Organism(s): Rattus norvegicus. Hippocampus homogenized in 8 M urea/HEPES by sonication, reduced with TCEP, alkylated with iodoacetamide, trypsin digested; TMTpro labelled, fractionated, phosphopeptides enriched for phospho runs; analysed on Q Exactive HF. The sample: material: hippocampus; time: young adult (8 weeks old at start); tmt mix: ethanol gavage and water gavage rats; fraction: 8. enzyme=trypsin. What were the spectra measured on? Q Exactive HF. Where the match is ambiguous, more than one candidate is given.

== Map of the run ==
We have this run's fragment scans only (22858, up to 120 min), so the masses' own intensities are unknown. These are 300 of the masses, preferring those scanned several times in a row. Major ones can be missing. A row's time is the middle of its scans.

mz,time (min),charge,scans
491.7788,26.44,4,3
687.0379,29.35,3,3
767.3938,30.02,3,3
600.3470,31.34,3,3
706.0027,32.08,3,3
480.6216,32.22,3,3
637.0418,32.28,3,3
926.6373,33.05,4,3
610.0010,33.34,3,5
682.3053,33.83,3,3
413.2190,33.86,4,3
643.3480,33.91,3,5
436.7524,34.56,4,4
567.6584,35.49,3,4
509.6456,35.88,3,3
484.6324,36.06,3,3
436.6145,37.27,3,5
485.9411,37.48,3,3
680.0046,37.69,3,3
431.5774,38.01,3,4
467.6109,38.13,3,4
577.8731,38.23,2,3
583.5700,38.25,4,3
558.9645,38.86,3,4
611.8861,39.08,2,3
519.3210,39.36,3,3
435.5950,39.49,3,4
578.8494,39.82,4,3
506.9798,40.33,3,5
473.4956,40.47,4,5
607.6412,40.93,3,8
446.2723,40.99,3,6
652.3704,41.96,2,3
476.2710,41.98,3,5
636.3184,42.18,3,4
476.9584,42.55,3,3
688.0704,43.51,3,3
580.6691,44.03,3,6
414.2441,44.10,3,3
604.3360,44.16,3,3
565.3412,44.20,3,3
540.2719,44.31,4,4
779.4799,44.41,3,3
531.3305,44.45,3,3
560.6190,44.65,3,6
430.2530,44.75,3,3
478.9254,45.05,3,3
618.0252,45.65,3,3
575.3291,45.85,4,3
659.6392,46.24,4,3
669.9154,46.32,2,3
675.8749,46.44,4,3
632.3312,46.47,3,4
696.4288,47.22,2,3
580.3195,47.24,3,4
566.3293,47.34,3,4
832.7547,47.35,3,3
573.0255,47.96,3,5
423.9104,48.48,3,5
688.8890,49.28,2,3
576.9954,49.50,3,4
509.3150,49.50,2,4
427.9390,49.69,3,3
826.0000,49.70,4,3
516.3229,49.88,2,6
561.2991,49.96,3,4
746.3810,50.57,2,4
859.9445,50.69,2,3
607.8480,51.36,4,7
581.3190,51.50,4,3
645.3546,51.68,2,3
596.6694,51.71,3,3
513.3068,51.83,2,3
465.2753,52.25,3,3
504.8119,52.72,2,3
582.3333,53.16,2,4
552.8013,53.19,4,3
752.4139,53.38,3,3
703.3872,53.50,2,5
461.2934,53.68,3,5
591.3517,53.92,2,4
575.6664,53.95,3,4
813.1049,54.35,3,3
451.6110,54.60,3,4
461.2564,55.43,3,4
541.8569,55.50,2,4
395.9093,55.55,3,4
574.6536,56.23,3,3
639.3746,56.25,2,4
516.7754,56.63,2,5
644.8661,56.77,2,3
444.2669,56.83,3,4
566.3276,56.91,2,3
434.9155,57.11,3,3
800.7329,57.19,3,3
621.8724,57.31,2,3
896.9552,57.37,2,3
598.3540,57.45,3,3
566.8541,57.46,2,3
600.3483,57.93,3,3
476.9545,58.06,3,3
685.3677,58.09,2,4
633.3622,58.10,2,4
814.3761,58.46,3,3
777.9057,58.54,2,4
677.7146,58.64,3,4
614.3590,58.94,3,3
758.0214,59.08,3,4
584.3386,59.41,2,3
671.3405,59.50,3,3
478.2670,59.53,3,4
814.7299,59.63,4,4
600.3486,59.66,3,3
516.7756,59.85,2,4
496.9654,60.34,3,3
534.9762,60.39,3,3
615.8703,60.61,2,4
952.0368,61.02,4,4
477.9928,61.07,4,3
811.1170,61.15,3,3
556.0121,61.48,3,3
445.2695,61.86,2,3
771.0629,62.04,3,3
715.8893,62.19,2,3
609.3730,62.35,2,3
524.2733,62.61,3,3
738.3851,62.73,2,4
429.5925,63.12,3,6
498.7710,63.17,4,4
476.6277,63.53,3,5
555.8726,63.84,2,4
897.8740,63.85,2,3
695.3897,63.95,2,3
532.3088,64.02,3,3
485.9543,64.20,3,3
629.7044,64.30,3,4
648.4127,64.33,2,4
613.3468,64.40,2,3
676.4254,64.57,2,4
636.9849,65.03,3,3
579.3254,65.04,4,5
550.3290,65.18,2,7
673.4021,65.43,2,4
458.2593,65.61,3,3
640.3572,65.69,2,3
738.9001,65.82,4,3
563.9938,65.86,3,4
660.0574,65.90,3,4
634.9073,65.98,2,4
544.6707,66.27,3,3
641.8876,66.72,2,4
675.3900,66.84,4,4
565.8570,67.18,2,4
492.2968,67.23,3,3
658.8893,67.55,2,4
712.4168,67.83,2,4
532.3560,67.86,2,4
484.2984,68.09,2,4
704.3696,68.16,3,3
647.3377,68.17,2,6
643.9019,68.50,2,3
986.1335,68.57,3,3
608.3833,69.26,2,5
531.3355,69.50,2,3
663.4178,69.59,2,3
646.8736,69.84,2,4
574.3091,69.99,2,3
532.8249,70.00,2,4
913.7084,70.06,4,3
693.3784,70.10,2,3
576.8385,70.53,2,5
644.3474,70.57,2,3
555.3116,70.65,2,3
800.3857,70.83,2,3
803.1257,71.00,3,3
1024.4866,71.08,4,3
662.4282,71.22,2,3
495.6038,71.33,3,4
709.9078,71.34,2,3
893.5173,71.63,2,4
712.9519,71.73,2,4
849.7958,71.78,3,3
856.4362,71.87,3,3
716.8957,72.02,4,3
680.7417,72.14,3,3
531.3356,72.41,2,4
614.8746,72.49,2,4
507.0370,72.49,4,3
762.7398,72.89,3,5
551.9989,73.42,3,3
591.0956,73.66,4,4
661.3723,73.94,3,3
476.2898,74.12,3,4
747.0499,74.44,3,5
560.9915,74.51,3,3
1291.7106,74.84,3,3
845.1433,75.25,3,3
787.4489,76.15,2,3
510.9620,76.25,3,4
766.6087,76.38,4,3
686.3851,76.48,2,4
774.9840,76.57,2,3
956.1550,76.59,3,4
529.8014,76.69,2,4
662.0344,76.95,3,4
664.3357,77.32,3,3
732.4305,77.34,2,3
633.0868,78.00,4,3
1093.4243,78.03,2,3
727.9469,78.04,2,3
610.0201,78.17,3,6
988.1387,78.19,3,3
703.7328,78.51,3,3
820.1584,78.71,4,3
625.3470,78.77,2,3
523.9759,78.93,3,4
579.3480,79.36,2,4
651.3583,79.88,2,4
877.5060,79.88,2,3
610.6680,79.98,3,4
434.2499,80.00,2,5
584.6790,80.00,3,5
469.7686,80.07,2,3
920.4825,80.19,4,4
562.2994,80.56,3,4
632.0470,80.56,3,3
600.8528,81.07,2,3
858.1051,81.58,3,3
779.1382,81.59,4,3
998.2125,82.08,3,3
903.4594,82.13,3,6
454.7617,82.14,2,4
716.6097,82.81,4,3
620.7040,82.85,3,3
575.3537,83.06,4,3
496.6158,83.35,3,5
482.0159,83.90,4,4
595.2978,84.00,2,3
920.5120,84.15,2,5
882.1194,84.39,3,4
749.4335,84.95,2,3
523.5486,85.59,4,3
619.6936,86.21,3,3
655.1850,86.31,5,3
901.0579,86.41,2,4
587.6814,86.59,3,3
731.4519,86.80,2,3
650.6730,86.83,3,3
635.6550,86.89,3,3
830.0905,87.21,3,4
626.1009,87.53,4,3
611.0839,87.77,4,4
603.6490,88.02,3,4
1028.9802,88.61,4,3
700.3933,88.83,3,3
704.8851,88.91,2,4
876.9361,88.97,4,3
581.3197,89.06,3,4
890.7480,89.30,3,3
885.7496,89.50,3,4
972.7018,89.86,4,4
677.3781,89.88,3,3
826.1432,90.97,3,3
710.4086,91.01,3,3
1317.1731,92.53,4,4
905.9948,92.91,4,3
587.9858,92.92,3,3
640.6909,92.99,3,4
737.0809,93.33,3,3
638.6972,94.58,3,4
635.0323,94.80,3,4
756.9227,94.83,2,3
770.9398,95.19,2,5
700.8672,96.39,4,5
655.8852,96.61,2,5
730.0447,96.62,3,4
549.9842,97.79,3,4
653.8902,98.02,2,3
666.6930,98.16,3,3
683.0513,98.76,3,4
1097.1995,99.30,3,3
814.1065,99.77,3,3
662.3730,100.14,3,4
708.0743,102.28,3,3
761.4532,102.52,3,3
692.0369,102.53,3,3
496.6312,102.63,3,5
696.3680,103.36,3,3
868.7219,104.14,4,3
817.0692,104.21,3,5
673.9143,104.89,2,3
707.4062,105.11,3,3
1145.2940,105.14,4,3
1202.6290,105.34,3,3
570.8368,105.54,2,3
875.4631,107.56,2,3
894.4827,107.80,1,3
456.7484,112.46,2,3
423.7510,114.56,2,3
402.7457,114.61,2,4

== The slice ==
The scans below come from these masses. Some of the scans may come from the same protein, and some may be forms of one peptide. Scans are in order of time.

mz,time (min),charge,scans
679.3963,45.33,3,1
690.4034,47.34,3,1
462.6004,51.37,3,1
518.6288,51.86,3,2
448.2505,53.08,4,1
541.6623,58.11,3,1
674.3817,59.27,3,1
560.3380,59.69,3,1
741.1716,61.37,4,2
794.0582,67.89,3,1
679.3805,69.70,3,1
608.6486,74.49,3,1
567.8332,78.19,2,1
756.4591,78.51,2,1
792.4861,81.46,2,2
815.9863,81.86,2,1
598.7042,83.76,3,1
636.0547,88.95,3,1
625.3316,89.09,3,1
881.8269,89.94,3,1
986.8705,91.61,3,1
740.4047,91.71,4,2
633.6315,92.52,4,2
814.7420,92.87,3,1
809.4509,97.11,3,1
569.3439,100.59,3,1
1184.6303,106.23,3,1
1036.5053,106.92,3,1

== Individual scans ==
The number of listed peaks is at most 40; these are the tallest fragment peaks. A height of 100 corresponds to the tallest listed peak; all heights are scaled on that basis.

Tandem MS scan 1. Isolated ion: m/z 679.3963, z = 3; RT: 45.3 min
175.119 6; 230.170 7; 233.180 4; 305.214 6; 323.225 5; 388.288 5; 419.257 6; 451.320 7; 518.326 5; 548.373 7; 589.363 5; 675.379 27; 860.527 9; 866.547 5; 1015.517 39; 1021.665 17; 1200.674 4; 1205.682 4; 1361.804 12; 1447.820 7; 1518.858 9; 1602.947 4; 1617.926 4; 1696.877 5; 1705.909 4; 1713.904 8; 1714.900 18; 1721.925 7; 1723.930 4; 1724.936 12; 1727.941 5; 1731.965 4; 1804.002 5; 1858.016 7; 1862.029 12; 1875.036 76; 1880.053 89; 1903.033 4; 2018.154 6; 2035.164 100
Assignments: y1 +R at 175.119 | y6 at 675.379 | y9 +PQD at 1015.517 | y10 +K[+304.2071] at 1447.820 | y11 +A at 1518.858 | y12 +V at 1617.926 | b1 +[+304.2071]-N at 419.257 | b2 +V at 518.326 | b3 +A at 589.363 | b4 +K[+304.2071] at 1021.665 | b7 +PQD at 1361.804 | b9 +LQ at 1602.947 | intact tag at 305.214
Likeliest peptide: [+304.2071]-NVAK[+304.2071]PQDLQTTGR, 0.99
Source protein: Zinc finger CCCH-type antiviral protein 1 (Zc3hav1, Q8K3Y6)

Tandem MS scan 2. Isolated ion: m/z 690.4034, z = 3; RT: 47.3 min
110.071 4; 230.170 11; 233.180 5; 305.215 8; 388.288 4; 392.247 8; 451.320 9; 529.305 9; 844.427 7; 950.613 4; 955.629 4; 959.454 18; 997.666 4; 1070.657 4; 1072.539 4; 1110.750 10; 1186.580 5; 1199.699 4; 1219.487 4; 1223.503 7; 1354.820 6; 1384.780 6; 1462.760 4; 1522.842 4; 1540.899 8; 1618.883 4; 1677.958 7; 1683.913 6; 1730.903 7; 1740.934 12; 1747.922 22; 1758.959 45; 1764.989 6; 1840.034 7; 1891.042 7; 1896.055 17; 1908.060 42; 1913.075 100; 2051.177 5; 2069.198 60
Assignments: y1 +K[+304.2071] at 451.320 | y3 +NK[+304.2071] at 997.666 | y4 +L at 1110.750 | y6 +ED at 1354.820 | y7 +W at 1540.899 | y8 +H at 1677.958 | b1 +[+304.2071]-S at 392.247 | b2 +H at 529.305 | b4 +WE at 844.427 | b5 +D at 959.454 | b6 +L at 1072.539 | b7 +N at 1186.580 | b8 +K[+304.2071] at 1618.883 | p at 2069.198 | imm. H at 110.071 | intact tag at 305.215
Likeliest peptide: [+304.2071]-SHWEDLNK[+304.2071]K[+304.2071], 0.99
Source protein: Microtubule-actin cross-linking factor 1 (Macf1, D3ZHV2)

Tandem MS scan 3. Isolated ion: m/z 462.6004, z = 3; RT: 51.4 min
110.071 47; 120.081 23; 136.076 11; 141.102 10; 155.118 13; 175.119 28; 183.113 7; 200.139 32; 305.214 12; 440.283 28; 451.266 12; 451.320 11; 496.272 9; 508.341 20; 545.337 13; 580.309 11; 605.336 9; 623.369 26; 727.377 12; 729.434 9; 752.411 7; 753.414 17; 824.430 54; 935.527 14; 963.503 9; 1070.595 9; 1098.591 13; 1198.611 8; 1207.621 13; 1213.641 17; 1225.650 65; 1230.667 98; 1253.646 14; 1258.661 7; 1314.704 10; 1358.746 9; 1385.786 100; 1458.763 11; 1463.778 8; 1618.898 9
Assignments: y1 +R at 175.119 | y3 +YL at 451.266 | y4 +E at 580.309 | y5 +F at 727.377 | y6 +P at 824.430 | b5 at 935.527 | b6 +Y at 1098.591 | y7-NH3 at 963.503 | b2-NH3 at 545.337 | a6 at 1070.595 | p at 1385.786 | imm. F at 120.081 | imm. Y at 136.076 | intact tag at 305.214
Likeliest peptide: [+304.2071]-TRPFEYLR, 0.99
Source protein: CCR4-NOT transcription complex subunit 9 (Cnot9, Q5PQL2)

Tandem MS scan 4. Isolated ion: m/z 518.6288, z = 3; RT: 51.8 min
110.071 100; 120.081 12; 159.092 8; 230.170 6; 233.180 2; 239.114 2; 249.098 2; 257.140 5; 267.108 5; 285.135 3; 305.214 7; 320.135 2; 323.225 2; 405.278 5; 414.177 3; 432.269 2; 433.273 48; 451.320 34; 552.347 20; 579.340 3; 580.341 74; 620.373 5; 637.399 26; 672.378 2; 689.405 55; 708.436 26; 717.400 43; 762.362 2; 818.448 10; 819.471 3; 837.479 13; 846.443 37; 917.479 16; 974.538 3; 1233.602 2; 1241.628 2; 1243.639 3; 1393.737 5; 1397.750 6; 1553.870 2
Assignments: y1 +K[+304.2071] at 451.320 | y2 +W at 637.399 | y3 +A at 708.436 | y4 +E at 837.479 | y5 +H at 974.538 | b1 +[+304.2071]-Q at 433.273 | b2 +F at 580.341 | b3 +H at 717.400 | b4 +E at 846.443 | b5 +A at 917.479 | y2-NH3 at 620.373 | y4-H2O at 819.471 | a1 at 405.278 | a2 at 552.347 | a3 at 689.405 | a4 at 818.448 | p at 1553.870 | internal HE-CO at 239.114 | internal HE-H2O at 249.098 | internal FH-CO at 257.140 | internal HE at 267.108 | internal FH at 285.135 | internal FHE at 414.177 | imm. H at 110.071 | imm. F at 120.081 | imm. W at 159.092 | intact tag at 305.214
Likeliest peptide: [+304.2071]-QFHEAWK[+304.2071], 0.99
Source protein: Microtubule-actin cross-linking factor 1 (Macf1, D3ZHV2)

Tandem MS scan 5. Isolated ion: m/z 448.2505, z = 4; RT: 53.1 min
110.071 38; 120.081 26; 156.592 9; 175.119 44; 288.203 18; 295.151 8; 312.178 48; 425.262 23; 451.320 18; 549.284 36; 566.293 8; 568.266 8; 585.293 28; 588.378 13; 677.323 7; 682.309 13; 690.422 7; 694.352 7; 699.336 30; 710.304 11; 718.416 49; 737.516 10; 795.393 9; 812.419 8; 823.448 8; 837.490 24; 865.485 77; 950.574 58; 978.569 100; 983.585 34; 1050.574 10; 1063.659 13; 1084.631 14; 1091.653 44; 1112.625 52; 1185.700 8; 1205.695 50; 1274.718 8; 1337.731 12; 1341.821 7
Assignments: y1 +R at 175.119 | y2 +H at 312.178 | y2^2 at 156.592 | y3 +L at 425.262 | y4 +C[+57.0215] at 585.293 | y5 +N at 699.336 | y6 +L at 812.419 | b3 +[+304.2071]-RQE at 718.416 | b4 +F at 865.485 | b5 +L at 978.569 | b6 +L at 1091.653 | b7 +N at 1205.695 | y2-NH3 at 295.151 | y4-NH3 at 568.266 | y5-NH3 at 682.309 | y6-NH3 at 795.393 | a3 at 690.422 | a4 at 837.490 | a5 at 950.574 | a6 at 1063.659 | imm. H at 110.071 | imm. F at 120.081
Likeliest peptide: [+304.2071]-RQEFLLNC[+57.0215]LHR, 0.99
Source protein: RalA-binding protein 1 (Ralbp1, Q62796)

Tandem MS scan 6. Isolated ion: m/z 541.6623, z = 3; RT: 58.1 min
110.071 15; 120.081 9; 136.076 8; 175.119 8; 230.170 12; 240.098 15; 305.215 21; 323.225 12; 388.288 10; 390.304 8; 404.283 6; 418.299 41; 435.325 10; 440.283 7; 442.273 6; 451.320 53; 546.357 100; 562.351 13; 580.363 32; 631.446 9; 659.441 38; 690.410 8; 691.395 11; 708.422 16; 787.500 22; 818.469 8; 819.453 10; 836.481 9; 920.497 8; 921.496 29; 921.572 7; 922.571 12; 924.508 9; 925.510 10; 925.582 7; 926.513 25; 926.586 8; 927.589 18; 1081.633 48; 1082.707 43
Assignments: y1 +K[+304.2071] at 451.320 | y2 +E at 580.363 | y3 +Q at 708.422 | y4 +Q at 836.481 | b1 +[+304.2071]-L at 418.299 | b2 +Q at 546.357 | b3 +L at 659.441 | b4 +Q at 787.500 | y2-H2O at 562.351 | y3-H2O at 690.410 | y3-NH3 at 691.395 | y4-H2O at 818.469 | y4-NH3 at 819.453 | a1 at 390.304 | a3 at 631.446 | intact tag at 305.215
Likeliest peptide: [+304.2071]-LQLQQQEK[+304.2071], 0.99
Source protein: Microtubule-actin cross-linking factor 1 (Macf1, D3ZHV2)

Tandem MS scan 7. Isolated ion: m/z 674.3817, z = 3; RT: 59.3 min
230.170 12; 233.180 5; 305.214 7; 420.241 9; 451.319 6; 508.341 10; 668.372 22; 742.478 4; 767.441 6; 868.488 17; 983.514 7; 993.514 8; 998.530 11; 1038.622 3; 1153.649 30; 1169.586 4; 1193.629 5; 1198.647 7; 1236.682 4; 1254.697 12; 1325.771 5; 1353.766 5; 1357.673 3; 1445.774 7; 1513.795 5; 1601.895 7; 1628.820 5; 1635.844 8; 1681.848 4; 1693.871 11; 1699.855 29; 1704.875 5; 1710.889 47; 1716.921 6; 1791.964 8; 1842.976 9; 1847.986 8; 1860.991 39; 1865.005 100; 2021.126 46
Assignments: y1 +K[+304.2071] at 451.319 | y2 +G at 508.341 | y3 +C[+57.0215] at 668.372 | y4 +V at 767.441 | y5 +T at 868.488 | y6 +D at 983.514 | y7 +W at 1169.586 | y8 +K[+304.2071] at 1601.895 | b1 +[+304.2071]-D at 420.241 | b3 +K[+304.2071]W at 1038.622 | b4 +D at 1153.649 | b5 +T at 1254.697 | b6 +V at 1353.766 | b7 +C[+57.0215] at 1513.795 | b5-H2O at 1236.682 | a6 at 1325.771 | p at 2021.126 | intact tag at 305.214
Likeliest peptide: [+304.2071]-DK[+304.2071]WDTVC[+57.0215]GK[+304.2071], 0.99
Source protein: Microtubule-actin cross-linking factor 1 (Macf1, D3ZHV2)

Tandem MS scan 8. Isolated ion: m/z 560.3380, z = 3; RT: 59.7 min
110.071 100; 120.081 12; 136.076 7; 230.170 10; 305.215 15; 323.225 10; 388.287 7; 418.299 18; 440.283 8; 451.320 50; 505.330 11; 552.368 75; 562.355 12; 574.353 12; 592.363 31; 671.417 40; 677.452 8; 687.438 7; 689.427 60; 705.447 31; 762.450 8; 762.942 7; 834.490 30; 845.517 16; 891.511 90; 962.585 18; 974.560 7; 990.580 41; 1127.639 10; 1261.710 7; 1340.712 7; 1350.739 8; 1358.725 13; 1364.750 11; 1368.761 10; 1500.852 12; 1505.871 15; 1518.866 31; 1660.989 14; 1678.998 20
Assignments: y1 +K[+304.2071] at 451.320 | y2 +T at 552.368 | y3 +H at 689.427 | y5 +GV at 845.517 | y6 +E at 974.560 | y9 +SSL at 1261.710 | b1 +[+304.2071]-L at 418.299 | b2 +S at 505.330 | b3 +S at 592.363 | b4 +L at 705.447 | b5 +E at 834.490 | b6 +G at 891.511 | b7 +V at 990.580 | b8 +H at 1127.639 | y3-H2O at 671.417 | b3-H2O at 574.353 | b4-H2O at 687.438 | a4 at 677.452 | a7 at 962.585 | p at 1678.998 | imm. H at 110.071 | intact tag at 305.215
Likeliest peptide: [+304.2071]-LSSLEGVHTK[+304.2071], 0.99
Source protein: Nischarin (Nisch, Q4G017)

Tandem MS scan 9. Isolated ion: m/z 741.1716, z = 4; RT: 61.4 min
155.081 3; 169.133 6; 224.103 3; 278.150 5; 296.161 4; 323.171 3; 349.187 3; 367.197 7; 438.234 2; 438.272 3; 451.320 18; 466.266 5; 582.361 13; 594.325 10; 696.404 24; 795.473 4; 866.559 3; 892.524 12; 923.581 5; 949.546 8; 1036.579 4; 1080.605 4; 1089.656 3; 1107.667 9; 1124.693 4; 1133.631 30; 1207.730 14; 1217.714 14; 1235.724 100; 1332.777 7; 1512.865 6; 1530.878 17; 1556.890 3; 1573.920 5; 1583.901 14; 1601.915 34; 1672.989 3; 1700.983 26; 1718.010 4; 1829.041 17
Assignments: y1 +K[+304.2071] at 451.320 | y2 +M at 582.361 | y3 +N at 696.404 | y4 +V at 795.473 | y5 +P at 892.524 | y6 +G at 949.546 | y7 +S at 1036.579 | y8 +P at 1133.631 | b2 +[+304.2071]-EK[+304.2071] at 866.559 | b3 +G at 923.581 | b5 +PS at 1107.667 | b6 +Q at 1235.724 | b7 +P at 1332.777 | b9 +PT at 1530.878 | b10 +A at 1601.915 | b11 +V at 1700.983 | b12 +Q at 1829.041 | b5-H2O at 1089.656 | b6-H2O at 1217.714 | b9-H2O at 1512.865 | b10-H2O at 1583.901 | a6 at 1207.730 | a10 at 1573.920 | a11 at 1672.989 | internal GP at 155.081 | internal PPT-H2O at 278.150 | internal PPT at 296.161 | internal QPP at 323.171 | internal PPTA at 367.197 | internal PSGPV at 438.234 | internal PPTAV at 466.266 | internal PPTAVQ at 594.325
Likeliest peptide: [+304.2071]-EK[+304.2071]GPSQPPTAVQPSGPVNMK[+304.2071], 0.99
Source protein: A-kinase anchor protein 2 (Akap2, Q5U301)

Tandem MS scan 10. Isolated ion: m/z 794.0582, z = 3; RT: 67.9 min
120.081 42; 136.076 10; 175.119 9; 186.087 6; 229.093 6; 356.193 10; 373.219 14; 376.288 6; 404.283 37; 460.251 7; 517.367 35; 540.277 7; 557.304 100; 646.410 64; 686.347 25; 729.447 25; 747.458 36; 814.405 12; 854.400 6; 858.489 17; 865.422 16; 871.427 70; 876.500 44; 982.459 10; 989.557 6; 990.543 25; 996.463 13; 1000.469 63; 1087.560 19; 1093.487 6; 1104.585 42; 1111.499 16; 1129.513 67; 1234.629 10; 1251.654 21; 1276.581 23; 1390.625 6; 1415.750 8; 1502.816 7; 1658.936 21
Assignments: y1 +R at 175.119 | y3 +PT at 373.219 | y4 +S at 460.251 | y5 +P at 557.304 | y6 +E at 686.347 | y7 +Q at 814.405 | y8 +G at 871.427 | y9 +E at 1000.469 | y10 +E at 1129.513 | y11 +F at 1276.581 | y12 +N at 1390.625 | b1 +[+304.2071]-V at 404.283 | b2 +L at 517.367 | b3 +E at 646.410 | b4 +T at 747.458 | b5 +E at 876.500 | b6 +N at 990.543 | b7 +N at 1104.585 | b8 +F at 1251.654 | y3-NH3 at 356.193 | y5-NH3 at 540.277 | y8-NH3 at 854.400 | y9-H2O at 982.459 | y10-H2O at 1111.499 | b4-H2O at 729.447 | b5-H2O at 858.489 | b7-NH3 at 1087.560 | b8-NH3 at 1234.629 | a1 at 376.288 | internal GQ at 186.087 | internal NN at 229.093 | imm. F at 120.081
Likeliest peptide: [+304.2071]-VLETENNFEEGQEPSPTR, 0.99
Source protein: Microtubule-actin cross-linking factor 1 (Macf1, D3ZHV2)

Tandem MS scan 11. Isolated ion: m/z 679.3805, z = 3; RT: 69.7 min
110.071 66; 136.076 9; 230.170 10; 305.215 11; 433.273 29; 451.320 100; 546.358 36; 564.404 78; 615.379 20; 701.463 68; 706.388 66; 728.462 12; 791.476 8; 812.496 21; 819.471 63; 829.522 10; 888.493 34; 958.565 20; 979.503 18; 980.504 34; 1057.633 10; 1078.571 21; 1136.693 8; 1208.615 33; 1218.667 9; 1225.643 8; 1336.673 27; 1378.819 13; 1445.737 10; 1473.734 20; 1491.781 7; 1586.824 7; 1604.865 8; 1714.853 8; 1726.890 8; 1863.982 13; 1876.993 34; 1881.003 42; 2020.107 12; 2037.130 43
Assignments: y1 +K[+304.2071] at 451.320 | y2 +I at 564.404 | y3 +H at 701.463 | y4 +Q at 829.522 | y5 +E at 958.565 | y6 +V at 1057.633 | b1 +[+304.2071]-Q at 433.273 | b2 +L at 546.358 | b3 +C[+57.0215] at 706.388 | b4 +L at 819.471 | b5 +C[+57.0215] at 979.503 | b6 +V at 1078.571 | y4-NH3 at 812.496 | y10-NH3 at 1586.824 | a4 at 791.476 | imm. H at 110.071 | intact tag at 305.215
Likeliest peptide: [+304.2071]-QLC[+57.0215]LC[+57.0215]VEQHIK[+304.2071], 0.99
Source protein: Microtubule-actin cross-linking factor 1 (Macf1, D3ZHV2)

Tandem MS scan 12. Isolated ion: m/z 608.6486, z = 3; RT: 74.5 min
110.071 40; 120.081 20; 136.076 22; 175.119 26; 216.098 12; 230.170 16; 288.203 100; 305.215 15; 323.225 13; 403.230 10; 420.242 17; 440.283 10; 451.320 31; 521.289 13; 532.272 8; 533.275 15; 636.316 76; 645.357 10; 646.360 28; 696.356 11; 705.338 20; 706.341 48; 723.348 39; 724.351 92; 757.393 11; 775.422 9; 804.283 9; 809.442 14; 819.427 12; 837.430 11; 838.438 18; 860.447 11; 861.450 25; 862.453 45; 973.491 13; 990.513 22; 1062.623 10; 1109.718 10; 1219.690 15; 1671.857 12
Assignments: y1 +R at 175.119 | y2 +I at 288.203 | y3 +D at 403.230 | y4 +E at 532.272 | y5 +I at 645.357 | y7 +SQ at 860.447 | b1 +[+304.2071]-D at 420.242 | b2 +T at 521.289 | b3 +D at 636.316 | b4 +S at 723.348 | b4-H2O at 705.338 | intact tag at 305.215
Likeliest peptide: [+304.2071]-DTDSLQSQIEDIR, 0.99
Source protein: Microtubule-actin cross-linking factor 1 (Macf1, D3ZHV2)

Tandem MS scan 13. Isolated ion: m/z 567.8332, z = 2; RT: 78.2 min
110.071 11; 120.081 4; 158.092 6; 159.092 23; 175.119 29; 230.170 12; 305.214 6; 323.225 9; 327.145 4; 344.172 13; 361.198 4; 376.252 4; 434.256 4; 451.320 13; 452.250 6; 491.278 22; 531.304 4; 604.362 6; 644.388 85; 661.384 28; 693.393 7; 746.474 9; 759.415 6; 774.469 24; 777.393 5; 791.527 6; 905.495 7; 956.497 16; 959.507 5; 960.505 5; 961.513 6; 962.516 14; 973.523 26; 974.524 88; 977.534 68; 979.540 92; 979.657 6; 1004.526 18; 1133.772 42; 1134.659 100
Assignments: y1 +R at 175.119 | y2 +W at 361.198 | y4 +GL at 531.304 | y5 +L at 644.388 | y6 +D at 759.415 | b1 +[+304.2071]-A at 376.252 | b2 +D at 491.278 | b3 +L at 604.362 | b4 +G at 661.384 | b5 +L at 774.469 | y1-NH3 at 158.092 | y2-NH3 at 344.172 | a5 at 746.474 | p at 1134.659 | imm. W at 159.092 | intact tag at 305.214
Likeliest peptide: [+304.2071]-ADLGLWR, 0.99
Source protein: E3 ubiquitin-protein ligase TRIP12 (Trip12, F1LP64)

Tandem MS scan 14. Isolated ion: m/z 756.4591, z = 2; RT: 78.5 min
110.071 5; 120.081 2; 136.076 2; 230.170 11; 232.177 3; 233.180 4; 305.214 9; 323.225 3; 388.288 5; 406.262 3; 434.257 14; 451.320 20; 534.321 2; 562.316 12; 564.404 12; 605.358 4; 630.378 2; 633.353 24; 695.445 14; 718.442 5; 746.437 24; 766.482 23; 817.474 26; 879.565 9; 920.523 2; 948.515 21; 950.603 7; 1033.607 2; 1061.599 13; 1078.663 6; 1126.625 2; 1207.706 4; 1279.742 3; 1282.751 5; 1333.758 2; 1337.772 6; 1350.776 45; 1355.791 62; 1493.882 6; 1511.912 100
Assignments: y1 +K[+304.2071] at 451.320 | y2 +L at 564.404 | y3 +M at 695.445 | y4 +A at 766.482 | y5 +I at 879.565 | y6 +A at 950.603 | y7 +Q at 1078.663 | b1 +[+304.2071]-E at 434.257 | b2 +Q at 562.316 | b3 +A at 633.353 | b4 +I at 746.437 | b5 +A at 817.474 | b6 +M at 948.515 | b7 +L at 1061.599 | a1 at 406.262 | a2 at 534.321 | a3 at 605.358 | a4 at 718.442 | a6 at 920.523 | a7 at 1033.607 | p at 1511.912 | intact tag at 305.214
Likeliest peptide: [+304.2071]-EQAIAMLK[+304.2071], 0.99
Source protein: Tensin 3 (Tns3, A0A8I6A502)

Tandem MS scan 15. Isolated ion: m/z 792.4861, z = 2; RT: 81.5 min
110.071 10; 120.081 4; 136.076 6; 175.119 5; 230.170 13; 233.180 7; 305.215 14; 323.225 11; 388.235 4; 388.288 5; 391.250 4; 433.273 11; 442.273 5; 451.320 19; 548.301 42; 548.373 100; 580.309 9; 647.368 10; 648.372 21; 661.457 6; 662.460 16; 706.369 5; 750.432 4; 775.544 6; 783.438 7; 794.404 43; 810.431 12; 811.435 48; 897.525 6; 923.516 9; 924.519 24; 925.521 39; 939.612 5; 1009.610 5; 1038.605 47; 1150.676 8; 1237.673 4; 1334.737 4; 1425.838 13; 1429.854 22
Assignments: y1 +K[+304.2071] at 451.320 | y2 +P at 548.373 | y3 +L at 661.457 | b1 +[+304.2071]-Q at 433.273 | b2 +D at 548.301 | b3 +V at 647.368 | b4 +Y at 810.431 | b5 +L at 923.516 | imm. Y at 136.076 | intact tag at 305.215
Likeliest peptide: [+304.2071]-QDVYLLPK[+304.2071], 0.99
Source protein: S-adenosylhomocysteine hydrolase-like protein 1 (Ahcyl1, B5DFN2)

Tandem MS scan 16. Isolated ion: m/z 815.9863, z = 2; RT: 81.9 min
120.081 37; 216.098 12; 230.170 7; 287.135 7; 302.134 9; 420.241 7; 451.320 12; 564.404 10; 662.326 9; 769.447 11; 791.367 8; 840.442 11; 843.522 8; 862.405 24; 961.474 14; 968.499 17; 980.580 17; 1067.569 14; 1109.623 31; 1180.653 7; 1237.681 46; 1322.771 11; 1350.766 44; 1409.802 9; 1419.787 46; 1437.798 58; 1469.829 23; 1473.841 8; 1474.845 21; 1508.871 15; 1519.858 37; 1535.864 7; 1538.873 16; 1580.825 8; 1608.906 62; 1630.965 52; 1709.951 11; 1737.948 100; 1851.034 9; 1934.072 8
Assignments: y1 +K[+304.2071] at 451.320 | y2 +L at 564.404 | b1 +[+304.2071]-D at 420.241 | b5 at 840.442 | b6 +Q at 968.499 | b7 +V at 1067.569 | b8 +L at 1180.653 | p at 1630.965 | imm. F at 120.081
Likeliest peptide: [+304.2071]-DTTFAQVLK[+304.2071], 0.90
Source protein: CCR4-NOT transcription complex subunit 9 (Cnot9, Q5PQL2)

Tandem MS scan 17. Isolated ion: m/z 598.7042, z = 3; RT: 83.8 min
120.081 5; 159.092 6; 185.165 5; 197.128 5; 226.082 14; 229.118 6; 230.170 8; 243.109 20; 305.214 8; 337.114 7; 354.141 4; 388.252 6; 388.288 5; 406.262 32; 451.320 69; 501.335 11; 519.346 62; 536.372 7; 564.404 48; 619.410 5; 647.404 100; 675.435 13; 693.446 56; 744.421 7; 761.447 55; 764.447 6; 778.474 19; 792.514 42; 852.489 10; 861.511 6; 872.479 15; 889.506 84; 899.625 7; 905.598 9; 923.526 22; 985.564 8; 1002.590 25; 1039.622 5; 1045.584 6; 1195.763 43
Assignments: y1 +K[+304.2071] at 451.320 | y2 +L at 564.404 | y3 +E at 693.446 | y4 +V at 792.514 | y5 +L at 905.598 | b1 +[+304.2071]-T at 406.262 | b2 +L at 519.346 | b3 +Q at 647.404 | b4 +N at 761.447 | b5 +Q at 889.506 | b6 +L at 1002.590 | y3-H2O at 675.435 | y4-NH3^2 at 388.252 | b2-H2O at 501.335 | b4-NH3 at 744.421 | b5-NH3 at 872.479 | b6-NH3 at 985.564 | a3 at 619.410 | a5 at 861.511 | internal VE at 229.118 | internal QN at 243.109 | intact tag at 305.214
Likeliest peptide: [+304.2071]-TLQNQLVELK[+304.2071], 0.99
Source protein: Microtubule-actin cross-linking factor 1 (Macf1, D3ZHV2)

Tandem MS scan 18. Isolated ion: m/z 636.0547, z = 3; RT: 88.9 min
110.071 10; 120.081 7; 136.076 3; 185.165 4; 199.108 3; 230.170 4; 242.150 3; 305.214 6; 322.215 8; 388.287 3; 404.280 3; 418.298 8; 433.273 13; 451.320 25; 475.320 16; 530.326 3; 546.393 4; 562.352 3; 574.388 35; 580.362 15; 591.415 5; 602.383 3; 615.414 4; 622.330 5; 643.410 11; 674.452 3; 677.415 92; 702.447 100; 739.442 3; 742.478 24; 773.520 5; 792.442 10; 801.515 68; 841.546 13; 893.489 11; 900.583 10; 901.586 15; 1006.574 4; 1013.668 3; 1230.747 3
Assignments: y1 +K[+304.2071] at 451.320 | y2 +E at 580.362 | y3 +P at 677.415 | y4 +D at 792.442 | y5 +T at 893.489 | y6 +I at 1006.574 | b1 +[+304.2071]-L at 418.298 | b2 +G at 475.320 | b3 +V at 574.388 | b4 +Q at 702.447 | b5 +V at 801.515 | b6 +V at 900.583 | b7 +I at 1013.668 | y2-H2O at 562.352 | a3 at 546.393 | a4 at 674.452 | a5 at 773.520 | intact tag at 305.214
Likeliest peptide: [+304.2071]-LGVQVVITDPEK[+304.2071], 0.99
Source protein: T-complex protein 1 subunit alpha (Tcp1, P28480)

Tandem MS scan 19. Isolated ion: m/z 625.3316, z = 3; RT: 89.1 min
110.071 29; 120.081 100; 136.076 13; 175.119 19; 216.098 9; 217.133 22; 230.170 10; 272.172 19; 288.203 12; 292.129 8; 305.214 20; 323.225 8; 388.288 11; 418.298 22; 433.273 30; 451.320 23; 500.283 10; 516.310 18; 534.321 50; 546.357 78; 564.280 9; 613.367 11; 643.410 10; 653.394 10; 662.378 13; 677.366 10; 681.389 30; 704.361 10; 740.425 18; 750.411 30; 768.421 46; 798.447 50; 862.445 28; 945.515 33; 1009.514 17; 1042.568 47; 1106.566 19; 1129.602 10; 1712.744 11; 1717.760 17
Assignments: y1 +R at 175.119 | y2 +I at 288.203 | y4 +M[+15.9949]E at 564.280 | y5 +I at 677.366 | y7 +GQ at 862.445 | y8 +F at 1009.514 | y9 +P at 1106.566 | b1 +[+304.2071]-Q at 433.273 | b2 +T at 534.321 | b3 +F at 681.389 | b4 +S at 768.421 | y4-CH4SO at 500.283 | y5-CH4SO at 613.367 | y7-CH4SO at 798.447 | y8-CH4SO at 945.515 | y9-CH4SO at 1042.568 | y10-CH4SO at 1129.602 | b2-H2O at 516.310 | b4-H2O at 750.411 | a3 at 653.394 | a4 at 740.425 | imm. F at 120.081 | intact tag at 305.214
Likeliest peptide: [+304.2071]-QTFSPFGQIM[+15.9949]EIR, 0.99
Source protein: Nucleolysin TIAR (Tial1, A0A9K3Y710)

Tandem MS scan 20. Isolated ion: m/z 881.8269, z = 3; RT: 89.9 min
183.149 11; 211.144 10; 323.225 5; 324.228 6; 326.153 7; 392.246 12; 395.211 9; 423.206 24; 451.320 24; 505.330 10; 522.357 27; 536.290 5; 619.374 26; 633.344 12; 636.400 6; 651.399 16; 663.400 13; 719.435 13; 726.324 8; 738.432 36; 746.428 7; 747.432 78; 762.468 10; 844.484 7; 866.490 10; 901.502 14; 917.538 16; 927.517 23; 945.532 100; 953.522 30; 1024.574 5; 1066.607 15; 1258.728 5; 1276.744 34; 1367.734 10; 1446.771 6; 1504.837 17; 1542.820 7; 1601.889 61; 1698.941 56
Assignments: y1 +K[+304.2071] at 451.320 | y2 +A at 522.357 | y3 +E at 651.399 | y4 +S at 738.432 | y5 +Q at 866.490 | y6 +S at 953.522 | y7 +L at 1066.607 | y9 +PI at 1276.744 | y11 +PM at 1504.837 | y12 +P at 1601.889 | y13 +P at 1698.941 | b1 +[+304.2071]-S at 392.246 | b2 +L at 505.330 | b3 +N at 619.374 | b4 +Q at 747.432 | b5 +P at 844.484 | b6 +T at 945.532 | b10 at 1367.734 | y9-H2O at 1258.728 | b6-H2O at 927.517 | b7-H2O at 1024.574 | b11-H2O at 1446.771 | a4 at 719.435 | a6 at 917.538 | internal PI-CO at 183.149 | internal PI at 211.144 | internal PIL at 324.228 | internal PPM at 326.153 | internal PPPM at 423.206 | internal PPMPI at 536.290 | internal PPPMPI at 633.344
Likeliest peptide: [+304.2071]-SLNQPTPPPMPILSQSEAK[+304.2071], 0.99
Source protein: Microtubule-actin cross-linking factor 1 (Macf1, D3ZHV2)

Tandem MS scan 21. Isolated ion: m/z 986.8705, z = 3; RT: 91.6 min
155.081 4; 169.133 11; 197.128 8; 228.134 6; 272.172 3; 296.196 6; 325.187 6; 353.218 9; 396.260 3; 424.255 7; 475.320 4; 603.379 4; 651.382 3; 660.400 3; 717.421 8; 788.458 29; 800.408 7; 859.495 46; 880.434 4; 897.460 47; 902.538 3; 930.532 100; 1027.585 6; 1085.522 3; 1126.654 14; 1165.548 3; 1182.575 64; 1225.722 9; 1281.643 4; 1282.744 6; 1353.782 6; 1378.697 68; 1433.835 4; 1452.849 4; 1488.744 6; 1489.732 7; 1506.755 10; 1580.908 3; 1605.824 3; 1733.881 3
Assignments: y2 +PR at 272.172 | y7 at 800.408 | y8 +P at 897.460 | y10 +GM at 1085.522 | y11 +P at 1182.575 | y12 +V at 1281.643 | y13 +P at 1378.697 | y14 +Q at 1506.755 | y15 +V at 1605.824 | y17 +GA at 1733.881 | b2 +[+304.2071]-AV at 475.320 | b3 +Q at 603.379 | b4 +G at 660.400 | b5 +G at 717.421 | b6 +A at 788.458 | b7 +A at 859.495 | b8 +A at 930.532 | b9 +P at 1027.585 | b10 +V at 1126.654 | b11 +V at 1225.722 | b12 +G at 1282.744 | b13 +A at 1353.782 | b14 +V at 1452.849 | b15 +Q at 1580.908 | y8-NH3 at 880.434 | y11-NH3 at 1165.548 | y14-H2O at 1488.744 | y14-NH3 at 1489.732 | a8 at 902.538 | internal PG at 155.081 | internal PV-CO at 169.133 | internal PV at 197.128 | internal VQ at 228.134 | internal PVV at 296.196 | internal VQP at 325.187 | internal PVVG at 353.218 | internal VQPV at 424.255
Likeliest peptide: [+304.2071]-AVQGGAAAPVVGAVQPVPGMPPMTQAPR, 0.99
Source protein: U1 small nuclear ribonucleoprotein A (Snrpa, A0A9K3Y6T2)

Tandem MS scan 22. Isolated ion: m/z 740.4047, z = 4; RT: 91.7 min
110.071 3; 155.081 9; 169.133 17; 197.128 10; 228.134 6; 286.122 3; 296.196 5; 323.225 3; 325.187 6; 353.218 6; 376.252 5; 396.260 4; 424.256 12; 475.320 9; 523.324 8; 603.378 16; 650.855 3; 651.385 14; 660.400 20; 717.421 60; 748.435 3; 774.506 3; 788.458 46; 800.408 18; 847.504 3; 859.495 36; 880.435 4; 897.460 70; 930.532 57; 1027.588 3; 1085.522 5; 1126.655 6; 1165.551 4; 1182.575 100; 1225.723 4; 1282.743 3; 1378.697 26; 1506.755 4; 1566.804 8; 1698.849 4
The same neutral mass as scan 21, in a different charge state and at about the same time. Recurring here: that scan's b11, b12, y7, y8, y10, y11, y13 and y14.
Assignments: y7 at 800.408 | y8 +P at 897.460 | y10 +GM at 1085.522 | y11 +P at 1182.575 | y13 +PV at 1378.697 | y14 +Q at 1506.755 | b1 +[+304.2071]-A at 376.252 | b2 +V at 475.320 | b3 +Q at 603.378 | b4 +G at 660.400 | b5 +G at 717.421 | b6 +A at 788.458 | b7 +A at 859.495 | b8 +A at 930.532 | b9 +P at 1027.588 | b10 +V at 1126.655 | b11 +V at 1225.723 | b12 +G at 1282.743 | y8-NH3 at 880.435 | y11-NH3 at 1165.551 | internal PG at 155.081 | internal PV-CO at 169.133 | internal PV at 197.128 | internal VQ at 228.134 | internal PGM at 286.122 | internal PVV at 296.196 | internal VQP at 325.187 | internal PVVG at 353.218 | internal VQPV at 424.256 | internal PVVGAV at 523.324
Likeliest peptide: [+304.2071]-AVQGGAAAPVVGAVQPVPGMPPMTQAPR, 0.99
Source protein: U1 small nuclear ribonucleoprotein A (Snrpa, A0A9K3Y6T2)

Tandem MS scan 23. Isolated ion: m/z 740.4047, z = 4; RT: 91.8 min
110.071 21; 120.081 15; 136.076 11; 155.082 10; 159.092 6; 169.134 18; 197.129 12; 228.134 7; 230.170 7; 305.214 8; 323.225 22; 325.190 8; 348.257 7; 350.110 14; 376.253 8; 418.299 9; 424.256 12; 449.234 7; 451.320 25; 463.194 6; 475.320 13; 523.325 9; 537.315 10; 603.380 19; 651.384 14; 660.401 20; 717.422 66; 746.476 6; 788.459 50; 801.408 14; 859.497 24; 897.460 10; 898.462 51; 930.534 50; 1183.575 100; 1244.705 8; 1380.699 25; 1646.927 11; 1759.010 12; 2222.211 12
The same precursor as scan 22 and at about the same time. The peaks in common include scan 22's b2, b3, b4, b5, b6, b7, b8 and y8.
Assignments: y8 at 897.460 | y8^2 at 449.234 | b1 +[+304.2071]-A at 376.253 | b2 +V at 475.320 | b3 +Q at 603.380 | b4 +G at 660.401 | b5 +G at 717.422 | b6 +A at 788.459 | b7 +A at 859.497 | b8 +A at 930.534 | b17-H2O at 1759.010 | a1 at 348.257 | internal VGA at 228.134 | internal VQPV at 424.256 | internal PVVGAV at 523.325 | intact tag at 305.214
Likeliest peptide: [+304.2071]-AVQGGAAAPVVGAVQPVPGMPPMTQAPR, 0.90
Source protein: U1 small nuclear ribonucleoprotein A (Snrpa, A0A9K3Y6T2)

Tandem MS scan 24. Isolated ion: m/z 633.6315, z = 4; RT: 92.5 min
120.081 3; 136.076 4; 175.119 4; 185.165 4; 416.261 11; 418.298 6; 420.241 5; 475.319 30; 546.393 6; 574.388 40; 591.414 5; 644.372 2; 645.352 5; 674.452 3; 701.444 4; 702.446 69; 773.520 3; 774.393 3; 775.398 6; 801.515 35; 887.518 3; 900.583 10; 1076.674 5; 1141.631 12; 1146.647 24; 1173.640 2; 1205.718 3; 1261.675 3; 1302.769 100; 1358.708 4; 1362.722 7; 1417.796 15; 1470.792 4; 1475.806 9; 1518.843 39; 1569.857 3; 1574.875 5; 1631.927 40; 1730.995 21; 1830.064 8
Compared with scan 18, the neutral mass is about 625.35 Da heavier. Shared peaks include scan 18's b1, b2, b3, b4, b5 and b6. Shifted by that mass: scan 18's y1 to 1076.674 (y6 here), y2 to 1205.718 (y7 here), y3 to 1302.769 (y8 here), y4 to 1417.796 (y9 here), y5 to 1518.843 (y10 here).
Assignments: y1 +R at 175.119 | y3 +QI at 416.261 | y5 +LD at 644.372 | y6 +K[+304.2071] at 1076.674 | y7 +E at 1205.718 | y8 +P at 1302.769 | y9 +D at 1417.796 | y10 +T at 1518.843 | y11 +I at 1631.927 | y12 +V at 1730.995 | y13 +V at 1830.064 | b1 +[+304.2071]-L at 418.298 | b2 +G at 475.319 | b3 +V at 574.388 | b4 +Q at 702.446 | b5 +V at 801.515 | b6 +V at 900.583 | a3 at 546.393 | a4 at 674.452 | a5 at 773.520 | internal PEK[+304.2071]LD at 887.518
Likeliest peptide: [+304.2071]-LGVQVVITDPEK[+304.2071]LDQIR, 0.99
Source protein: T-complex protein 1 subunit alpha (Tcp1, P28480)

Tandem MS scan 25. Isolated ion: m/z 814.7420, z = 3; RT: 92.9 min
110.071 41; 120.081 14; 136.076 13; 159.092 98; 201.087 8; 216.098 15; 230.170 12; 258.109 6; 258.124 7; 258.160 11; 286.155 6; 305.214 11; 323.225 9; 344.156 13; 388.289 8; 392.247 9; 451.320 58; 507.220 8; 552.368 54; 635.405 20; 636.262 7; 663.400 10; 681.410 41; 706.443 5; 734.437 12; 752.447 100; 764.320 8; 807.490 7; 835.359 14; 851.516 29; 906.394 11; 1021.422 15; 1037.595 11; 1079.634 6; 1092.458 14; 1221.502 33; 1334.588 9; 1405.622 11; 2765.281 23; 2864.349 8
Assignments: y1 +K[+304.2071] at 451.320 | y2 +T at 552.368 | y3 +E at 681.410 | y4 +A at 752.447 | y5 +V at 851.516 | y6 +W at 1037.595 | b2 +SQ at 216.098 | b3 +Q at 344.156 | b4 +Y at 507.220 | b5 +E at 636.262 | b6 +Q at 764.320 | b7 +A at 835.359 | b8 +A at 906.394 | b9 +D at 1021.422 | b10 +A at 1092.458 | b11 +E at 1221.502 | b12 +L at 1334.588 | b13 +A at 1405.622 | y3-H2O at 663.400 | y4-H2O at 734.437 | internal AE at 201.087 | internal EQ at 258.109 | internal AW at 258.124 | internal WV-CO at 258.160 | internal WV at 286.155 | imm. Y at 136.076 | imm. W at 159.092 | intact tag at 305.214
Likeliest peptide: SQQYEQAADAELAWVAETK[+304.2071], 0.99
Source protein: Microtubule-actin cross-linking factor 1 (Macf1, D3ZHV2)

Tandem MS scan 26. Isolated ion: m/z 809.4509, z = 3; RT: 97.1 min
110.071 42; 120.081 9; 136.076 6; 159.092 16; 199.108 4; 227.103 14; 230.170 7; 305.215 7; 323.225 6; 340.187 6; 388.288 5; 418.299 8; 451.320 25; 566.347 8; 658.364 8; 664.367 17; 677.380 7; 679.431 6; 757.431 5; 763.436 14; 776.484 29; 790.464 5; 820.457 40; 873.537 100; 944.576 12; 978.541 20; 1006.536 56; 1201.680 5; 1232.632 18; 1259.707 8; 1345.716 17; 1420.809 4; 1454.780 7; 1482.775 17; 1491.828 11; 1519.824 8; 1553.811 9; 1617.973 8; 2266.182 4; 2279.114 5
Assignments: y1 +K[+304.2071] at 451.320 | y2 +D at 566.347 | y3 +L at 679.431 | y4 +P at 776.484 | y5 +P at 873.537 | y6 +A at 944.576 | y10 at 1420.809 | b1 +[+304.2071]-I at 418.299 | b3 +MD at 664.367 | b4 +V at 763.436 | b5 +G at 820.457 | b6 +W at 1006.536 | b8 +PE at 1232.632 | b9 +L at 1345.716 | b10 +H at 1482.775 | b11 +A at 1553.811 | a6 at 978.541 | a10 at 1454.780 | internal PE-CO at 199.108 | internal PE at 227.103 | internal PEL at 340.187 | imm. H at 110.071 | imm. W at 159.092 | intact tag at 305.215
Likeliest peptide: [+304.2071]-IMDVGWPELHAPPLDK[+304.2071], 0.99
Source protein: Tensin 3 (Tns3, A0A8I6A502)

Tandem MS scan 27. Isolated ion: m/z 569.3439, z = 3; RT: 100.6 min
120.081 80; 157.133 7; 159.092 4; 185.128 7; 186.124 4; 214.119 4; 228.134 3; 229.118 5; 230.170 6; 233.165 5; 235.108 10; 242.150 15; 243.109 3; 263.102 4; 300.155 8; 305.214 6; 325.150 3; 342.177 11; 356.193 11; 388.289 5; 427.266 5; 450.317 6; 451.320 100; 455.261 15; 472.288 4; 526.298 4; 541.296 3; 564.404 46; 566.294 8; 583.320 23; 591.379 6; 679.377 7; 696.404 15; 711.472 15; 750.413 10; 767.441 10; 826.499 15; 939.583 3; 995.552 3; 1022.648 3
Assignments: y1 +K[+304.2071] at 451.320 | y2 +L at 564.404 | y3 +F at 711.472 | y4 +D at 826.499 | y5 +L at 939.583 | b2 +LQ at 242.150 | b3 +N at 356.193 | b4 +V at 455.261 | b5 +Q at 583.320 | b6 +I at 696.404 | b7 +A at 767.441 | b9 +LD at 995.552 | b5-NH3 at 566.294 | b6-NH3 at 679.377 | b7-NH3 at 750.413 | a4 at 427.266 | internal IA-CO at 157.133 | internal IA at 185.128 | internal NV-CO at 186.124 | internal NV at 214.119 | internal VQ at 228.134 | internal LD at 229.118 | internal DF-CO at 235.108 | internal QN at 243.109 | internal DF at 263.102 | internal ALD at 300.155 | internal QNV at 342.177 | imm. F at 120.081 | intact tag at 305.214
Likeliest peptide: LQNVQIALDFLK[+304.2071], 0.99
Source protein: Microtubule-actin cross-linking factor 1 (Macf1, D3ZHV2)

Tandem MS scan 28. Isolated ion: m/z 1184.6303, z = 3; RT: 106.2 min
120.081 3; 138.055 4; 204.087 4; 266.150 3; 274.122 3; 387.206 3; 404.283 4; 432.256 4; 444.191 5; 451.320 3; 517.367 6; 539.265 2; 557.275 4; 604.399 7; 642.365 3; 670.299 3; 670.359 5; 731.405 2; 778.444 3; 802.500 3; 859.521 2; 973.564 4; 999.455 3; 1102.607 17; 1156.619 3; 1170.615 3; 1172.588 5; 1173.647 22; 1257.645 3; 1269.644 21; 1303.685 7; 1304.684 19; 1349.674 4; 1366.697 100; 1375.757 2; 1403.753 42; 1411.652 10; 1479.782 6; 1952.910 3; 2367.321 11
Assignments: y4 at 432.256 | y7 +AID at 731.405 | y11 at 1172.588 | y12 +P at 1269.644 | y13 +P at 1366.697 | y14 +I at 1479.782 | b1 +[+304.2071]-V at 404.283 | b2 +I at 517.367 | b3 +S at 604.399 | b5 +PT at 802.500 | b6 +G at 859.521 | b7 +N at 973.564 | b8 +E at 1102.607 | b9 +A at 1173.647 | b10 +M at 1304.684 | b11 +V at 1403.753 | y13-NH3 at 1349.674 | b9-NH3 at 1156.619 | a11 at 1375.757 | internal C[+57.0215]L at 274.122 | internal C[+57.0215]LL at 387.206 | internal PSVC[+57.0215] at 444.191 | internal PSVC[+57.0215]L at 557.275 | internal PSVC[+57.0215]LL at 670.359
Likeliest peptide: [+304.2071]-VISPTGNEAMVPSVC[+57.0215]LLIPPPNTEAIDVASR, 0.99
Source protein: Microtubule-actin cross-linking factor 1 (Macf1, D3ZHV2)

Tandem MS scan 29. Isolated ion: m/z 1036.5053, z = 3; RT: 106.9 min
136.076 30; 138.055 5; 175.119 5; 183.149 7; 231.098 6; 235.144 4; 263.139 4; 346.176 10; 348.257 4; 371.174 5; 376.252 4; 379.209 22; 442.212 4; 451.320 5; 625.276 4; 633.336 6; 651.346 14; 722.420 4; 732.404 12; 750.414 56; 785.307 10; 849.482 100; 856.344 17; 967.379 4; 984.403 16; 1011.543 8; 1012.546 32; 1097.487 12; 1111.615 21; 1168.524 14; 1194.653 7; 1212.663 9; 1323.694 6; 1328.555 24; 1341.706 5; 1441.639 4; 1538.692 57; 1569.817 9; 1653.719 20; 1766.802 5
Assignments: y1 +R at 175.119 | y3 +GF at 379.209 | y5 +MD at 625.276 | y6 +C[+57.0215] at 785.307 | y7 +A at 856.344 | y8 +Q at 984.403 | y9 +L at 1097.487 | y10 +A at 1168.524 | y11 +C[+57.0215] at 1328.555 | y12 +I at 1441.639 | y13 +P at 1538.692 | y14 +D at 1653.719 | y15 +I at 1766.802 | b1 +[+304.2071]-A at 376.252 | b4 +MGS at 651.346 | b5 +V at 750.414 | b6 +V at 849.482 | b7 +Y at 1012.546 | b8 +V at 1111.615 | b9 +T at 1212.663 | b10 +E at 1341.706 | b12 +ID at 1569.817 | y8-NH3 at 967.379 | b4-H2O at 633.336 | b5-H2O at 732.404 | b9-H2O at 1194.653 | b10-H2O at 1323.694 | a1 at 348.257 | a5 at 722.420 | internal TE at 231.098 | internal VY-CO at 235.144 | internal VY at 263.139 | internal PIC[+57.0215] at 371.174 | internal PIC[+57.0215]A at 442.212 | imm. Y at 136.076
Likeliest peptide: [+304.2071]-AMGSVVYVTEIDPIC[+57.0215]ALQAC[+57.0215]MDGFR, 0.99
Source protein: a variant or close relative of S-adenosylhomocysteine hydrolase-like protein 1 (Ahcyl1, B5DFN2)

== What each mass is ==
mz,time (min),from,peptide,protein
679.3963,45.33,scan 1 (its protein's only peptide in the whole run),[+304.2071]-NVAK[+304.2071]PQDLQTTGR,Zc3hav1 (rests on one peptide)
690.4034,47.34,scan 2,[+304.2071]-SHWEDLNK[+304.2071]K[+304.2071],Macf1
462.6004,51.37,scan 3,[+304.2071]-TRPFEYLR,Cnot9
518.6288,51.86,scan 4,[+304.2071]-QFHEAWK[+304.2071],Macf1
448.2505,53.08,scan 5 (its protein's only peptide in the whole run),[+304.2071]-RQEFLLNC[+57.0215]LHR,Ralbp1 (rests on one peptide)
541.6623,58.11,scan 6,[+304.2071]-LQLQQQEK[+304.2071],Macf1
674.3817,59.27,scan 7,[+304.2071]-DK[+304.2071]WDTVC[+57.0215]GK[+304.2071],Macf1
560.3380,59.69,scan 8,[+304.2071]-LSSLEGVHTK[+304.2071],Nisch
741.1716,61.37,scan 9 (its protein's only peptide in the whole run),[+304.2071]-EK[+304.2071]GPSQPPTAVQPSGPVNMK[+304.2071],Akap2 (rests on one peptide)
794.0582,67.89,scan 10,[+304.2071]-VLETENNFEEGQEPSPTR,Macf1
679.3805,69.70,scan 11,[+304.2071]-QLC[+57.0215]LC[+57.0215]VEQHIK[+304.2071],Macf1
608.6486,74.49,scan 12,[+304.2071]-DTDSLQSQIEDIR,Macf1
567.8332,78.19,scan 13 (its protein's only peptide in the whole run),[+304.2071]-ADLGLWR,Trip12 (rests on one peptide)
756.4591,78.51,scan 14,[+304.2071]-EQAIAMLK[+304.2071],Tns3
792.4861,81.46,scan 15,[+304.2071]-QDVYLLPK[+304.2071],Ahcyl1
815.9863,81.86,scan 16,[+304.2071]-DTTFAQVLK[+304.2071],Cnot9
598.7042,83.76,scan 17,[+304.2071]-TLQNQLVELK[+304.2071],Macf1
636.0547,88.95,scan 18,[+304.2071]-LGVQVVITDPEK[+304.2071],Tcp1
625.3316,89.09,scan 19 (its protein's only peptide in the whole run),[+304.2071]-QTFSPFGQIM[+15.9949]EIR,Tial1 (rests on one peptide)
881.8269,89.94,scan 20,[+304.2071]-SLNQPTPPPMPILSQSEAK[+304.2071],Macf1
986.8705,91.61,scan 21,[+304.2071]-AVQGGAAAPVVGAVQPVPGMPPMTQAPR,Snrpa
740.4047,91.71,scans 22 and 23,[+304.2071]-AVQGGAAAPVVGAVQPVPGMPPMTQAPR,Snrpa
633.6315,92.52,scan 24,[+304.2071]-LGVQVVITDPEK[+304.2071]LDQIR,Tcp1
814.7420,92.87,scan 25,SQQYEQAADAELAWVAETK[+304.2071],Macf1
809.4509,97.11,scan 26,[+304.2071]-IMDVGWPELHAPPLDK[+304.2071],Tns3
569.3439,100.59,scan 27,LQNVQIALDFLK[+304.2071],Macf1
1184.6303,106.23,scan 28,[+304.2071]-VISPTGNEAMVPSVC[+57.0215]LLIPPPNTEAIDVASR,Macf1
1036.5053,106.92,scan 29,[+304.2071]-AMGSVVYVTEIDPIC[+57.0215]ALQAC[+57.0215]MDGFR,a variant or close relative of Ahcyl1

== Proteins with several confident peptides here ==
- Scans 2, 4, 6, 7, 10, 11, 12, 17, 20, 25, 27 and 28: 12 peptides of Microtubule-actin cross-linking factor 1 (Macf1, D3ZHV2). These scans cover residues 136-147, 773-783, 905-935, 1882-1899, 2138-2145, 2810-2828, 3089-3101, 3715-3733, 4597-4603, 4682-4690 and 5009-5027 of its 5430 residues.
- Scans 3 and 16: 2 peptides of CCR4-NOT transcription complex subunit 9 (Cnot9, Q5PQL2). These scans cover residues 129-136 and 259-267 of its 299 residues.
- Scans 14 and 26: 2 peptides of Tensin 3 (Tns3, A0A8I6A502). These scans cover residues 219-234 and 1330-1337 of its 1595 residues.
- Scans 15 and 29: 2 peptides of S-adenosylhomocysteine hydrolase-like protein 1 (Ahcyl1, B5DFN2) or of its close relatives.
- Scans 18 and 24: 2 peptides of T-complex protein 1 subunit alpha (Tcp1, P28480). These scans cover residues 248-264 of its 556 residues.